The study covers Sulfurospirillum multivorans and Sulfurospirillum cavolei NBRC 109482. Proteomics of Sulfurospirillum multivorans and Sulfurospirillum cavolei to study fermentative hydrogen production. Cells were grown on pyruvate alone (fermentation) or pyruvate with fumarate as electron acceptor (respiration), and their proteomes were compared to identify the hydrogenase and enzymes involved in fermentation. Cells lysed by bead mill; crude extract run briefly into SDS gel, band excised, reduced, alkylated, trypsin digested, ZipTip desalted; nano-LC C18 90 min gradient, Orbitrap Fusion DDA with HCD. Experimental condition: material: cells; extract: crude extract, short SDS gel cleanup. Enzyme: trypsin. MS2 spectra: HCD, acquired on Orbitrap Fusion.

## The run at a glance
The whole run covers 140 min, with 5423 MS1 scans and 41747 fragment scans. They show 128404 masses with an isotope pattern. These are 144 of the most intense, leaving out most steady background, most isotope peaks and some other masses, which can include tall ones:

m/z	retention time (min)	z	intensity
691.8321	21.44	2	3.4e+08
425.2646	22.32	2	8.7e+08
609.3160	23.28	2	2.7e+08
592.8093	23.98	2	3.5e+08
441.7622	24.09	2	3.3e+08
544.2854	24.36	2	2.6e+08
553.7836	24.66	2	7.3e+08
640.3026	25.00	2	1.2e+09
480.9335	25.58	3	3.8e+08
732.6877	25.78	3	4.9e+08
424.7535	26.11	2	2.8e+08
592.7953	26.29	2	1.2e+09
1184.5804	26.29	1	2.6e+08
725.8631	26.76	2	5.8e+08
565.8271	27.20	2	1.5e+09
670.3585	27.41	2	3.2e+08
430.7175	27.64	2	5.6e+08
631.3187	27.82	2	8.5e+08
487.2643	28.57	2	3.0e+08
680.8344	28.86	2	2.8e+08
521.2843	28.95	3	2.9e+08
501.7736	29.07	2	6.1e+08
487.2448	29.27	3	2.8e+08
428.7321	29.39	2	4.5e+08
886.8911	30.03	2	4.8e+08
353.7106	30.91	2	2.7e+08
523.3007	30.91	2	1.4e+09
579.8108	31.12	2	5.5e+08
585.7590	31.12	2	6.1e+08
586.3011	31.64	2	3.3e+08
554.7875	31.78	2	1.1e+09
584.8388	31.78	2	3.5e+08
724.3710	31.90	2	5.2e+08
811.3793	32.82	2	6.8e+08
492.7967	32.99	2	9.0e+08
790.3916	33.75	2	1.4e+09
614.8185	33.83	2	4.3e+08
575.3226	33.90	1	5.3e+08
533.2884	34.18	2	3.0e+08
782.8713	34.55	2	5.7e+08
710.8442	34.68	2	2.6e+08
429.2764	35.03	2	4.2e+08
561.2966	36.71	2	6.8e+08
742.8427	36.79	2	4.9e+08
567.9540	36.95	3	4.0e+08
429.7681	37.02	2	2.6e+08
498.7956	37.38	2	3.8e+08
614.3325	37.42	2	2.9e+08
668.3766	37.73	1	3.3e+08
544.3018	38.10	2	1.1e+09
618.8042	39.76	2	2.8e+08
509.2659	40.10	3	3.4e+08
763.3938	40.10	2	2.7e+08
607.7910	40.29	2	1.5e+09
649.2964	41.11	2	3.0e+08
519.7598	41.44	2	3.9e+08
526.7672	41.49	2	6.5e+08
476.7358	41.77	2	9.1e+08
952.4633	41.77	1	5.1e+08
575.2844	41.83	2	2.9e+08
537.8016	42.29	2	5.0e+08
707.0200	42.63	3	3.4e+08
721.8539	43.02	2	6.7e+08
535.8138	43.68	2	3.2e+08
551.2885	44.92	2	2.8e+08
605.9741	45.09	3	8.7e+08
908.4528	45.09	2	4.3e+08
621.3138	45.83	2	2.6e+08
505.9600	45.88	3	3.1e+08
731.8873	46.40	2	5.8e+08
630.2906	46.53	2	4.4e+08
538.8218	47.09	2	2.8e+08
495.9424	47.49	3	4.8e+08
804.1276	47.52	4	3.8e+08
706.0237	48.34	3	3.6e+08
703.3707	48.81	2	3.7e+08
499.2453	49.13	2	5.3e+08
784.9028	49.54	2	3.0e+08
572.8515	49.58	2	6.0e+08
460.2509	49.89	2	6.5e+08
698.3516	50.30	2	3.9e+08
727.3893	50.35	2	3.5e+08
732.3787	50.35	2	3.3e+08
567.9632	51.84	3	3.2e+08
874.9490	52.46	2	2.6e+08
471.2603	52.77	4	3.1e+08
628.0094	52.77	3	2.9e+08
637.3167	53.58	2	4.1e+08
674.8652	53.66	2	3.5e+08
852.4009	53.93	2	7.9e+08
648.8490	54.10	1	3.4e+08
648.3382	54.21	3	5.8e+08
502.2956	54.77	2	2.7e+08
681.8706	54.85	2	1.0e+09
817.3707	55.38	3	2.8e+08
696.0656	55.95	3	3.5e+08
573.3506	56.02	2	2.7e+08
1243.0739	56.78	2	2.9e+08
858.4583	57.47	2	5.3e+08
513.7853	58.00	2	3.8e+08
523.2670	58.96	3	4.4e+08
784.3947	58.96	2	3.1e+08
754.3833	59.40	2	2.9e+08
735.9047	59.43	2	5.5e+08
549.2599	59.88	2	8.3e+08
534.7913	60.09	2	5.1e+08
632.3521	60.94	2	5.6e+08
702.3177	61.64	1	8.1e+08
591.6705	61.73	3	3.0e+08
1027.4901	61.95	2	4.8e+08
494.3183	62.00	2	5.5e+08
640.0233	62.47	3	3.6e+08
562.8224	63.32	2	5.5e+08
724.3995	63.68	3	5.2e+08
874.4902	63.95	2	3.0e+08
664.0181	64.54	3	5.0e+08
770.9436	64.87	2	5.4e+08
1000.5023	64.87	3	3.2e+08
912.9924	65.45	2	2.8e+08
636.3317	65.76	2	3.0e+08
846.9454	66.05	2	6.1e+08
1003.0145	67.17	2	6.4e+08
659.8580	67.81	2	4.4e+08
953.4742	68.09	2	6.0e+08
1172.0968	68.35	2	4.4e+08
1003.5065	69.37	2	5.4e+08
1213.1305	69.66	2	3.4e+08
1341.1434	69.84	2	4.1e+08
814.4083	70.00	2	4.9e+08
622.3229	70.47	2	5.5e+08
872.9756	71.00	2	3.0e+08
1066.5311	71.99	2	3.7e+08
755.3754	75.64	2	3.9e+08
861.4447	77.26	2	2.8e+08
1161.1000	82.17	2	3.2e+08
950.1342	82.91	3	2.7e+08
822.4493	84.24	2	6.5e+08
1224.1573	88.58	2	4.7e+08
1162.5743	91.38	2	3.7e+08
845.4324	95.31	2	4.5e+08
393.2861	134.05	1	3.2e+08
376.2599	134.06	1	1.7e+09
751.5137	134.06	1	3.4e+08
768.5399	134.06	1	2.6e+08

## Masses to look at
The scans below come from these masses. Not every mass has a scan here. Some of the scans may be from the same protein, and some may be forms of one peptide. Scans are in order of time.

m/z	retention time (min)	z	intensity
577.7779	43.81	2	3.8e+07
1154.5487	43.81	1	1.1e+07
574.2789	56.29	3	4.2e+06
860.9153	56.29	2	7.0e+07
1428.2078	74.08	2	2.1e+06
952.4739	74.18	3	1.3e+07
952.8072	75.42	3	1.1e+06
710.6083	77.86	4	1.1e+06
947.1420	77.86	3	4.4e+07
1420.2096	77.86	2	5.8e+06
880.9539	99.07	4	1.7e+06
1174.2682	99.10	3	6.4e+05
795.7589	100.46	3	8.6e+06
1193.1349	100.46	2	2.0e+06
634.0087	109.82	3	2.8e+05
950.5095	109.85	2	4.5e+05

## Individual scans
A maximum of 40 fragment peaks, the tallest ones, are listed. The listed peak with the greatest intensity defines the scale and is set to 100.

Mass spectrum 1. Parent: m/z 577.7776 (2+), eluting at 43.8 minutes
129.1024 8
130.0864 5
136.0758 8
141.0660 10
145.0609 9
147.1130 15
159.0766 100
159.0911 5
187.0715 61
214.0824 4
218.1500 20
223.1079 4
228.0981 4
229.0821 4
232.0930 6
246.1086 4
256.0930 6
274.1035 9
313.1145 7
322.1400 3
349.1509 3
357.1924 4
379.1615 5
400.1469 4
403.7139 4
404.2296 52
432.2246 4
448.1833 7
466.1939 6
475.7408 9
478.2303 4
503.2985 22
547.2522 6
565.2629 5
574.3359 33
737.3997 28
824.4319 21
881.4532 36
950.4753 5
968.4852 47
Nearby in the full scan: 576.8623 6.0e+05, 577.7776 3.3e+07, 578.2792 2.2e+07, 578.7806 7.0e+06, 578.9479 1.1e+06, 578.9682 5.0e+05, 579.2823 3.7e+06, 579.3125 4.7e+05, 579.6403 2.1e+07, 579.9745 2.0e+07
Ions assigned: 147.1130 = y1; 218.1500 = y2; 404.2296 = y3; 503.2985 = y4; 574.3359 = y5; 737.3997 = y6; 824.4319 = y7; 881.4532 = y8; 968.4852 = y9; 187.0715 = b2; 274.1035 = b3; 129.1024 = y1-H2O; 130.0864 = y1-NH3; 403.7139 = y7-H2O(2+); 432.2246 = y8-H2O(2+); 950.4753 = y9-H2O; 475.7408 = y9-H2O(2+); 256.0930 = b3-H2O; 313.1145 = b4-H2O; 400.1469 = b5-H2O; 159.0766 = a2; 246.1086 = a3; 145.0609 = internal-SG; 214.0824 = internal-SGS-H2O; 232.0930 = internal-SGS; 322.1400 = internal-SYA; 357.1924 = internal-AVW; 379.1615 = internal-GSYA; 136.0758 = imm. Y; 159.0911 = imm. W
Best candidate: DASGSYAVWAK (high, 99%)

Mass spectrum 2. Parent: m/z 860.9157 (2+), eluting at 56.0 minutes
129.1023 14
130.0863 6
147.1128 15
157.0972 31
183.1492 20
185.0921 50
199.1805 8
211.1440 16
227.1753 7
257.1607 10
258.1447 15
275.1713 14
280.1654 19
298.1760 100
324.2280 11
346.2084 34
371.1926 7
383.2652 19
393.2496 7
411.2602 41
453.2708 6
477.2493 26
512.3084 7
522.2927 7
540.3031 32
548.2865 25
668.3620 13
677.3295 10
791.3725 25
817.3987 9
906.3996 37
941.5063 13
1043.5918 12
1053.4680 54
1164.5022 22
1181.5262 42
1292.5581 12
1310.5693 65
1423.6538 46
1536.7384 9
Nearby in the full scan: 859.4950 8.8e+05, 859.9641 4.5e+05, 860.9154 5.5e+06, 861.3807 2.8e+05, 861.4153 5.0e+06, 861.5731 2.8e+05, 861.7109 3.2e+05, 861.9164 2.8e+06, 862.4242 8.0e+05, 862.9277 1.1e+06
Ions assigned: 147.1128 = y1; 275.1713 = y2; 346.2084 = y3; 477.2493 = y4; 548.2865 = y5; 677.3295 = y6; 791.3725 = y7; 906.3996 = y8; 1053.4680 = y9; 1181.5262 = y10; 1310.5693 = y11; 1423.6538 = y12; 1536.7384 = y13; 817.3987 = y14(2+); 185.0921 = b2; 298.1760 = b3; 411.2602 = b4; 540.3031 = b5; 668.3620 = b6; 129.1023 = y1-H2O; 130.0863 = y1-NH3; 257.1607 = y2-H2O; 258.1447 = y2-NH3; 1164.5022 = y10-NH3; 1292.5581 = y11-H2O; 280.1654 = b3-H2O; 393.2496 = b4-H2O; 522.2927 = b5-H2O; 157.0972 = a2; 383.2652 = a4; 512.3084 = a5; 183.1492 = internal-PI-CO; 199.1805 = internal-IL-CO; 211.1440 = internal-PI; 227.1753 = internal-IL; 324.2280 = internal-PIL; 371.1926 = internal-LEQ; 453.2708 = internal-PILE
Best candidate: SPILEQFDNEAMAQK (high, 99%)

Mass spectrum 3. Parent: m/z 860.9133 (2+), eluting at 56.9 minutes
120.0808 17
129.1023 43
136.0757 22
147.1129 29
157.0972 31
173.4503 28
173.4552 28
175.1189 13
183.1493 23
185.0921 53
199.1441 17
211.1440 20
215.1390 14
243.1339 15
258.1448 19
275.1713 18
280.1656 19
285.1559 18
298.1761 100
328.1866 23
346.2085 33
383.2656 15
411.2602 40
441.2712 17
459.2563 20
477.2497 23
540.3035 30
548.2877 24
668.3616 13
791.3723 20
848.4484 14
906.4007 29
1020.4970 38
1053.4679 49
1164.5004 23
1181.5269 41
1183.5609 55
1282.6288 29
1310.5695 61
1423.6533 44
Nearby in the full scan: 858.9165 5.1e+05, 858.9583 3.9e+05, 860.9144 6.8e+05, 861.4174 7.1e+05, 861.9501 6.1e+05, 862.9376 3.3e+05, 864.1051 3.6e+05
The same precursor as scan 2. The peaks in common include that scan's y4, y5, y7, y8, y9, y10, y11 and y12.
Ions assigned: 147.1129 = y1; 275.1713 = y2; 346.2085 = y3; 477.2497 = y4; 548.2877 = y5; 791.3723 = y7; 906.4007 = y8; 1053.4679 = y9; 1181.5269 = y10; 1310.5695 = y11; 1423.6533 = y12; 185.0921 = b2; 298.1761 = b3; 411.2602 = b4; 540.3035 = b5; 668.3616 = b6; 129.1023 = y1-H2O; 258.1448 = y2-NH3; 1164.5004 = y10-NH3; 280.1656 = b3-H2O; 157.0972 = a2; 383.2656 = a4; 183.1493 = internal-PI-CO; 211.1440 = internal-PI; 215.1390 = internal-LE-CO; 243.1339 = internal-LE; 120.0808 = imm. F
Best candidate: SPILEQFDNEAMAQK (high, 99%)

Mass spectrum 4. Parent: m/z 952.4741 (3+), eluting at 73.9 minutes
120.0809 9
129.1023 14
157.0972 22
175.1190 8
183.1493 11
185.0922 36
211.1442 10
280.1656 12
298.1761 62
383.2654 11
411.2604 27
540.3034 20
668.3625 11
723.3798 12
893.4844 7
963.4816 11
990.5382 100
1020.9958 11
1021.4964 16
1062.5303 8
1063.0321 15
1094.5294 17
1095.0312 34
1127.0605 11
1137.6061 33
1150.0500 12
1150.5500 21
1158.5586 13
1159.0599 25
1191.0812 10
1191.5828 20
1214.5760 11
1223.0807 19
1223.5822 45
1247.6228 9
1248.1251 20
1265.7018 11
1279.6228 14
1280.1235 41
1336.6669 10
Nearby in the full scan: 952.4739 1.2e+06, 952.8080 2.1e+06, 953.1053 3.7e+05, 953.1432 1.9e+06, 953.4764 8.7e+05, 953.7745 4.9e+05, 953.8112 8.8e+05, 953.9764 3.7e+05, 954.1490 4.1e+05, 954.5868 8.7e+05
Against scan 2, the neutral mass is about 1134.58 Da heavier. The peaks in common include scan 2's b2, b3, b4, b5 and b6.
Ions assigned: 175.1190 = y1; 723.3798 = y6; 893.4844 = y8; 990.5382 = y9; 1137.6061 = y10; 1265.7018 = y11; 963.4816 = y17(2+); 1020.9958 = y18(2+); 1094.5294 = y19(2+); 1158.5586 = y20(2+); 1223.0807 = y21(2+); 1279.6228 = y22(2+); 185.0922 = b2; 298.1761 = b3; 411.2604 = b4; 540.3034 = b5; 668.3625 = b6; 1062.5303 = y19-CH4SO(2+); 1150.0500 = y20-NH3(2+); 1191.0812 = y21-CH4SO(2+); 1214.5760 = y21-NH3(2+); 1247.6228 = y22-CH4SO(2+); 280.1656 = b3-H2O; 157.0972 = a2; 383.2654 = a4; 183.1493 = internal-PI-CO; 211.1442 = internal-PI; 120.0809 = imm. F; 1021.4964 = y18(2+) 13C; 1063.0321 = y19-CH4SO(2+) 13C; 1095.0312 = y19(2+) 13C; 1150.5500 = y20-NH3(2+) 13C; 1159.0599 = y20(2+) 13C; 1191.5828 = y21-CH4SO(2+) 13C; 1223.5822 = y21(2+) 13C; 1248.1251 = y22-CH4SO(2+) 13C; 1280.1235 = y22(2+) 13C
Best candidate: SPILEQFDNEAM(+15.99)AQKFPGLSFNVTR (high, 99%)

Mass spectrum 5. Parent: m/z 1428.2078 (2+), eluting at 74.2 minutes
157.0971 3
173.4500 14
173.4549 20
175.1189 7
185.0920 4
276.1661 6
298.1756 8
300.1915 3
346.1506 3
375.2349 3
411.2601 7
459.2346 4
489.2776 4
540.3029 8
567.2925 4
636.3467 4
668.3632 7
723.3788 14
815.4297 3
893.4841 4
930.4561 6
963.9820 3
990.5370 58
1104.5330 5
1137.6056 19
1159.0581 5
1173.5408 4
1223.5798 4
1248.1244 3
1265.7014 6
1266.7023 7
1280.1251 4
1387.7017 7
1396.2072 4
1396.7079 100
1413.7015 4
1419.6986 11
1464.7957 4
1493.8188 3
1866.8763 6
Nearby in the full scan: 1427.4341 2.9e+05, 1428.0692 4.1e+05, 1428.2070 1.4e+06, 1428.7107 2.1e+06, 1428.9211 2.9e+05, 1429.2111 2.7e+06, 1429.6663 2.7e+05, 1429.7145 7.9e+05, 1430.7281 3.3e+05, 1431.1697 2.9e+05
The same neutral mass as scan 4, at another charge and at about the same time. The peaks in common include scan 4's b5, b6, y1, y6, y8, y9, y10 and y11.
Ions assigned: 175.1189 = y1; 276.1661 = y2; 375.2349 = y3; 489.2776 = y4; 636.3467 = y5; 723.3788 = y6; 893.4841 = y8; 990.5370 = y9; 1137.6056 = y10; 1265.7014 = y11; 1464.7957 = y13; 185.0920 = b2; 298.1756 = b3; 411.2601 = b4; 540.3029 = b5; 668.3632 = b6; 815.4297 = b7; 930.4561 = b8; 1173.5408 = b10; 157.0971 = a2; 1396.2072 = p-CH4SO(2+); 1419.6986 = p-NH3(2+); 1266.7023 = y11 13C
Best candidate: SPILEQFDNEAM(+15.99)AQKFPGLSFNVTR (high, 99%)

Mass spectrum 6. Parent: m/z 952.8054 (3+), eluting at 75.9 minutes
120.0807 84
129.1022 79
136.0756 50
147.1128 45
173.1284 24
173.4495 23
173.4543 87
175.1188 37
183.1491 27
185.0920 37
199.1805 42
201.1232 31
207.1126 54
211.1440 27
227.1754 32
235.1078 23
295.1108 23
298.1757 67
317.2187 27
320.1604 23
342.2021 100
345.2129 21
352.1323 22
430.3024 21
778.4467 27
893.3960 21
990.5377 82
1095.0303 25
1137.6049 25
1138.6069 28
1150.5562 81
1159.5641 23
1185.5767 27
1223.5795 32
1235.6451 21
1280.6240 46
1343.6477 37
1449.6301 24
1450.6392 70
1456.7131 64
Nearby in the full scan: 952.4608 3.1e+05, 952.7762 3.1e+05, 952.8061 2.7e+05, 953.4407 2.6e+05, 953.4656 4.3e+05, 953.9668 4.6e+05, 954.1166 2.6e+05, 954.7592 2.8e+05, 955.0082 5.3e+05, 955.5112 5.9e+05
Compared with scan 5, this peptide measures about 0.99 Da heavier. Recurring here: scan 5's b2, b3, y1, y9 and y10.
Ions assigned: 175.1188 = y1; 990.5377 = y9; 1137.6049 = y10; 1223.5795 = y21(2+); 185.0920 = b2; 298.1757 = b3; 120.0807 = imm. F; 1138.6069 = y10 13C
Best candidate: SPILEQFDN(+0.98)EAM(+15.99)AQKFPGLSFNVTR (low, 55%) or SPILEQFDNEAM(+15.99)AQKFPGLSFNVTR at M+1 (very low, 15%) or SPILEQFDNEAM(+15.99)AQ(+0.98)KFPGLSFNVTR (very low, 10%)

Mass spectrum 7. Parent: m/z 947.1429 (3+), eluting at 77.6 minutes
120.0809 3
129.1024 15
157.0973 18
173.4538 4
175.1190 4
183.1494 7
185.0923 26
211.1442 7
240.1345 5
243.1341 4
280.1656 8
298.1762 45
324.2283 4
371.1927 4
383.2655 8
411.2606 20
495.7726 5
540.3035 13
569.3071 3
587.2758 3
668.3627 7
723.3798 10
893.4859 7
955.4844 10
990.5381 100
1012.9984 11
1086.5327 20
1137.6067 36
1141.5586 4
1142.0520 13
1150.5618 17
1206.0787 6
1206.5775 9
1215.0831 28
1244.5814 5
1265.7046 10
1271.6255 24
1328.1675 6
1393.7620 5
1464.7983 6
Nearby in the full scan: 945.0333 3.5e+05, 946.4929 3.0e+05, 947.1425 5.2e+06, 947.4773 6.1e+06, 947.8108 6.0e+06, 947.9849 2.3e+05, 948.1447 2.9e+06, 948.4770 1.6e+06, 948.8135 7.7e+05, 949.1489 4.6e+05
Against scan 4, the neutral mass is about 15.99 Da lighter. Shared peaks include scan 4's b5, b6, y1, y6, y8, y9, y10 and y11. Moved by the same mass, divided by the ion's charge: that scan's y17(2+) to 955.4844, y18(2+) to 1012.9984, y19(2+) to 1086.5327, y20(2+) to 1150.5618, y21(2+) to 1215.0831.
Ions assigned: 175.1190 = y1; 723.3798 = y6; 893.4859 = y8; 990.5381 = y9; 495.7726 = y9(2+); 1137.6067 = y10; 569.3071 = y10(2+); 1265.7046 = y11; 1393.7620 = y12; 1464.7983 = y13; 955.4844 = y17(2+); 1012.9984 = y18(2+); 1086.5327 = y19(2+); 1150.5618 = y20(2+); 1215.0831 = y21(2+); 1271.6255 = y22(2+); 1328.1675 = y23(2+); 185.0923 = b2; 298.1762 = b3; 411.2606 = b4; 540.3035 = b5; 668.3627 = b6; 1244.5814 = b11; 1141.5586 = y20-H2O(2+); 1142.0520 = y20-NH3(2+); 1206.0787 = y21-H2O(2+); 1206.5775 = y21-NH3(2+); 280.1656 = b3-H2O; 157.0973 = a2; 383.2655 = a4; 183.1494 = internal-PI-CO; 211.1442 = internal-PI; 243.1341 = internal-LE; 324.2283 = internal-PIL; 371.1927 = internal-LEQ; 120.0809 = imm. F
Best candidate: SPILEQFDNEAMAQKFPGLSFNVTR (high, 99%)

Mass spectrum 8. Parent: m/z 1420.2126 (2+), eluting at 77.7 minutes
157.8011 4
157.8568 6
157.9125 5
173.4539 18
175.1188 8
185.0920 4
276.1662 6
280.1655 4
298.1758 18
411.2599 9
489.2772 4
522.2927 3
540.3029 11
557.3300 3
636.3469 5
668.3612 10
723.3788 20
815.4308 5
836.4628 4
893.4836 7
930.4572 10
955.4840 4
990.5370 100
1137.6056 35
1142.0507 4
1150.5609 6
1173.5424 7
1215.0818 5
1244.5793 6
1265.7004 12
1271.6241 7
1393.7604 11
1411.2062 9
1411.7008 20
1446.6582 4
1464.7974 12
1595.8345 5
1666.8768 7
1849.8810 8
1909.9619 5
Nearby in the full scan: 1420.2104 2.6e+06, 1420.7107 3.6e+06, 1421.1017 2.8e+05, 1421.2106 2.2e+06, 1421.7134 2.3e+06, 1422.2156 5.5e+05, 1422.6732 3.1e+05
The same neutral mass as scan 7, at another charge and at about the same time. Recurring here: scan 7's y10, y11, y12, y13, y17(2+), y20(2+), y21(2+) and y22(2+).
Ions assigned: 175.1188 = y1; 276.1662 = y2; 489.2772 = y4; 636.3469 = y5; 723.3788 = y6; 836.4628 = y7; 893.4836 = y8; 990.5370 = y9; 1137.6056 = y10; 1265.7004 = y11; 1393.7604 = y12; 1464.7974 = y13; 1595.8345 = y14; 1666.8768 = y15; 1909.9619 = y17; 955.4840 = y17(2+); 1150.5609 = y20(2+); 1215.0818 = y21(2+); 1271.6241 = y22(2+); 185.0920 = b2; 298.1758 = b3; 411.2599 = b4; 540.3029 = b5; 668.3612 = b6; 815.4308 = b7; 930.4572 = b8; 1173.5424 = b10; 1244.5793 = b11; 1446.6582 = b13; 1849.8810 = b16; 1142.0507 = y20-NH3(2+); 280.1655 = b3-H2O; 522.2927 = b5-H2O; 1411.2062 = p-H2O(2+); 1411.7008 = p-NH3(2+)
Best candidate: SPILEQFDNEAMAQKFPGLSFNVTR (high, 99%)

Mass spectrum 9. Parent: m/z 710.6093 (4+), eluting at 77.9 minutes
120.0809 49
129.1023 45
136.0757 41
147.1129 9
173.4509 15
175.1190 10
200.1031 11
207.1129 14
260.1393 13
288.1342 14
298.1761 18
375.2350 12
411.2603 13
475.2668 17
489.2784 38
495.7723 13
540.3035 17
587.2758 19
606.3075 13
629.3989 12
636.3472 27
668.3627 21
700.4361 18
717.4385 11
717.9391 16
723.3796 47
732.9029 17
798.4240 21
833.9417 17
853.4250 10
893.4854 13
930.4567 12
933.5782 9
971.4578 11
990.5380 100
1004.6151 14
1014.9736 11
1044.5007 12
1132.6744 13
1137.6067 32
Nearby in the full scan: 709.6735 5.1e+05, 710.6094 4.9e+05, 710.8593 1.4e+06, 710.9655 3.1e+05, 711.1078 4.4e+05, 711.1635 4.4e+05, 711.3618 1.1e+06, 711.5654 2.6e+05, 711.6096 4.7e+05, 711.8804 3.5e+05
Same neutral mass as scan 7, in a different charge state and at about the same time. Recurring here: scan 7's b5, b6, y1, y6, y8, y9, y9(2+) and y10.
Ions assigned: 175.1190 = y1; 375.2350 = y3; 489.2784 = y4; 636.3472 = y5; 723.3796 = y6; 893.4854 = y8; 990.5380 = y9; 495.7723 = y9(2+); 1137.6067 = y10; 732.9029 = y13(2+); 798.4240 = y14(2+); 833.9417 = y15(2+); 298.1761 = b3; 411.2603 = b4; 540.3035 = b5; 668.3627 = b6; 930.4567 = b8; 1044.5007 = b9; 200.1031 = internal-AQ; 475.2668 = internal-AQKF; 120.0809 = imm. F
Best candidate: SPILEQFDNEAMAQKFPGLSFNVTR (high, 98%)

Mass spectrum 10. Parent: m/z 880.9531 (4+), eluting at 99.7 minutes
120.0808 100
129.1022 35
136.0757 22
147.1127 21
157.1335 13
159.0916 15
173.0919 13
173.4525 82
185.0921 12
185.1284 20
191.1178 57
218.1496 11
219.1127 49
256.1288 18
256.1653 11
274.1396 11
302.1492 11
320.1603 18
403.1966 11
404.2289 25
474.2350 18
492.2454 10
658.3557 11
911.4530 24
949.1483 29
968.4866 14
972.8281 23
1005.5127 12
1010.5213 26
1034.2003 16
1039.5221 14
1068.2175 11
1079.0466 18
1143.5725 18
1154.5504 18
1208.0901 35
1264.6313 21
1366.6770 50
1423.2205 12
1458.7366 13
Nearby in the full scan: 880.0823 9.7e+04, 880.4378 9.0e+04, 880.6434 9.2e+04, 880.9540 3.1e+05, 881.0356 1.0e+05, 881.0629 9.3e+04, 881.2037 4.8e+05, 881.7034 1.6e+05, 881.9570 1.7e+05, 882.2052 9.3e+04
Compared with scan 1, this peptide measures about 2366.24 Da heavier. The peaks in common include scan 1's y1, y2, y3 and y9.
Ions assigned: 147.1127 = y1; 218.1496 = y2; 404.2289 = y3; 968.4866 = y9; 1039.5221 = y10; 1154.5504 = y11; 1005.5127 = y18(2+); 1079.0466 = y19(2+); 1143.5725 = y20(2+); 1208.0901 = y21(2+); 1264.6313 = y22(2+); 1366.6770 = y24(2+); 911.4530 = y24(3+); 1423.2205 = y25(2+); 949.1483 = y25(3+); 1458.7366 = y26(2+); 972.8281 = y26(3+); 1010.5213 = y27(3+); 1034.2003 = y28(3+); 219.1127 = b2; 320.1603 = b3; 492.2454 = b5; 129.1022 = y1-H2O; 302.1492 = b3-H2O; 403.1966 = b4-H2O; 474.2350 = b5-H2O; 658.3557 = b7-H2O; 191.1178 = a2; 157.1335 = internal-AL-CO; 173.0919 = internal-AT; 185.1284 = internal-AL; 256.1288 = internal-ATT-H2O; 256.1653 = internal-ALA; 274.1396 = internal-ATT; 120.0808 = imm. F; 136.0757 = imm. Y; 159.0916 = imm. W
Best candidate: FATTALALGFIEEFLEKEEVKDASGSYAVWAK (high, 99%)

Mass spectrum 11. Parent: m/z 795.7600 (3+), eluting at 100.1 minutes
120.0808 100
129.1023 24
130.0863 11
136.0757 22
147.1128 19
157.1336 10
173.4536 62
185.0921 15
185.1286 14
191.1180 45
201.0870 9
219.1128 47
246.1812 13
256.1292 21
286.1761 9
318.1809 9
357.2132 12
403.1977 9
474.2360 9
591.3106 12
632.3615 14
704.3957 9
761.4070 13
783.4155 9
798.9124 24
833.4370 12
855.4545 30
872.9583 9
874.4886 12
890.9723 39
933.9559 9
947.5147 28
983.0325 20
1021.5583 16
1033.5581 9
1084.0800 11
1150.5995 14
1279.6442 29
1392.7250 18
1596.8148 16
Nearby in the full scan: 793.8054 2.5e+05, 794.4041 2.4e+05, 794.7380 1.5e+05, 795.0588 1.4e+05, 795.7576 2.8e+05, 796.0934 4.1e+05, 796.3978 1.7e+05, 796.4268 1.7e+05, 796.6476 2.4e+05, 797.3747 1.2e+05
Relative to scan 10, this peptide measures about 1135.53 Da lighter. Recurring here: scan 10's b2 and y1. Moved by the same mass, divided by the ion's charge: scan 10's y24(2+) to 798.9124 (y13(2+) here), y25(2+) to 855.4545 (y14(2+) here), y26(2+) to 890.9723 (y15(2+) here).
Ions assigned: 147.1128 = y1; 246.1812 = y2; 632.3615 = y5; 761.4070 = y6; 874.4886 = y7; 1021.5583 = y8; 1150.5995 = y9; 1279.6442 = y10; 1392.7250 = y11; 1596.8148 = y13; 798.9124 = y13(2+); 855.4545 = y14(2+); 890.9723 = y15(2+); 947.5147 = y16(2+); 983.0325 = y17(2+); 1033.5581 = y18(2+); 1084.0800 = y19(2+); 219.1128 = b2; 129.1023 = y1-H2O; 130.0863 = y1-NH3; 357.2132 = y3-H2O; 403.1977 = b4-H2O; 474.2360 = b5-H2O; 191.1180 = a2; 157.1336 = internal-AL-CO; 185.1286 = internal-AL; 286.1761 = internal-TAL; 318.1809 = internal-LGF; 120.0808 = imm. F
Best candidate: FATTALALGFIEEFLEKEEVK (high, 99%)

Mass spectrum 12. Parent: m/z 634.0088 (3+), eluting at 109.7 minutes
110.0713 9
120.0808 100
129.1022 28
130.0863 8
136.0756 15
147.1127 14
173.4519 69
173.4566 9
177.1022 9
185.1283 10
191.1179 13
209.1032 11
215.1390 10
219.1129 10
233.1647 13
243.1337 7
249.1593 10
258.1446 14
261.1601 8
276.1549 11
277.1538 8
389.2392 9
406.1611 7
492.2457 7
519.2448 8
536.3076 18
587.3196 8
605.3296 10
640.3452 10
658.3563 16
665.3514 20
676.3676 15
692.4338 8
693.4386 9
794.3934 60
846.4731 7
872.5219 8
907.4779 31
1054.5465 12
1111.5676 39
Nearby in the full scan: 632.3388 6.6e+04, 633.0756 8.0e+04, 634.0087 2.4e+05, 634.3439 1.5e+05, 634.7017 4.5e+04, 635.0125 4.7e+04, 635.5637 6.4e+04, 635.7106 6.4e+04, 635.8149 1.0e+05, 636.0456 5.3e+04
Relative to scan 11, this peptide measures about 485.25 Da lighter. Recurring here: scan 11's b2 and y1. Shifted by that mass: that scan's y6 to 276.1549 (y2 here), y7 to 389.2392 (y3 here), y8 to 536.3076 (y4 here), y9 to 665.3514 (y5 here), y10 to 794.3934 (y6 here).
Ions assigned: 147.1127 = y1; 276.1549 = y2; 389.2392 = y3; 536.3076 = y4; 665.3514 = y5; 794.3934 = y6; 907.4779 = y7; 1054.5465 = y8; 1111.5676 = y9; 219.1129 = b2; 492.2457 = b5; 605.3296 = b6; 676.3676 = b7; 846.4731 = b9; 129.1022 = y1-H2O; 130.0863 = y1-NH3; 258.1446 = y2-H2O; 587.3196 = b6-H2O; 658.3563 = b7-H2O; 191.1179 = a2; 185.1283 = internal-AL; 215.1390 = internal-IE-CO; 233.1647 = internal-FI-CO; 243.1337 = internal-IE; 261.1601 = internal-FI; 406.1611 = internal-EEF; 519.2448 = internal-FIEE; 120.0808 = imm. F
Best candidate: FATTALALGFIEEFLEK (high, 99%)

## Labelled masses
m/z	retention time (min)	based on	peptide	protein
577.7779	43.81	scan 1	DASGSYAVWAK	YkgG-like protein (A0AA86DXW8)
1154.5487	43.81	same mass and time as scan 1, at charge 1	DASGSYAVWAK	YkgG-like protein (A0AA86DXW8)
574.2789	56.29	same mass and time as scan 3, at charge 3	SPILEQFDNEAMAQK	YkgG-like protein (A0AA86DXW8)
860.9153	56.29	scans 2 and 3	SPILEQFDNEAMAQK	YkgG-like protein (A0AA86DXW8)
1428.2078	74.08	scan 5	SPILEQFDNEAM(+15.99)AQKFPGLSFNVTR	YkgG-like protein (A0AA86DXW8)
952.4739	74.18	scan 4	SPILEQFDNEAM(+15.99)AQKFPGLSFNVTR	YkgG-like protein (A0AA86DXW8)
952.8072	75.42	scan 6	SPILEQFDN(+0.98)EAM(+15.99)AQKFPGLSFNVTR (uncertain)	YkgG-like protein (A0AA86DXW8), if the peptide is right
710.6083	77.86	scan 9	SPILEQFDNEAMAQKFPGLSFNVTR	YkgG-like protein (A0AA86DXW8)
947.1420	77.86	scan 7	SPILEQFDNEAMAQKFPGLSFNVTR	YkgG-like protein (A0AA86DXW8)
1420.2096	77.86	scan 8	SPILEQFDNEAMAQKFPGLSFNVTR	YkgG-like protein (A0AA86DXW8)
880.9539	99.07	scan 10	FATTALALGFIEEFLEKEEVKDASGSYAVWAK	YkgG-like protein (A0AA86DXW8)
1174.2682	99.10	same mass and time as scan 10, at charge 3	FATTALALGFIEEFLEKEEVKDASGSYAVWAK	YkgG-like protein (A0AA86DXW8)
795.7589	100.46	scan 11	FATTALALGFIEEFLEKEEVK	YkgG-like protein (A0AA86DXW8)
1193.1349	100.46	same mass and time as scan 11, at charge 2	FATTALALGFIEEFLEKEEVK	YkgG-like protein (A0AA86DXW8)
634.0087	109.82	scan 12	FATTALALGFIEEFLEK	YkgG-like protein (A0AA86DXW8)
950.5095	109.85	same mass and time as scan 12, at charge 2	FATTALALGFIEEFLEK	YkgG-like protein (A0AA86DXW8)

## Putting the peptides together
- Scans 1, 2, 3, 4, 5, 7, 8, 9, 10, 11 and 12: 6 peptides of YkgG-like protein (SMUL_1317, A0AA86DXW8). These scans cover residues 20-76 of its 187 residues. Scan 6 may belong here too.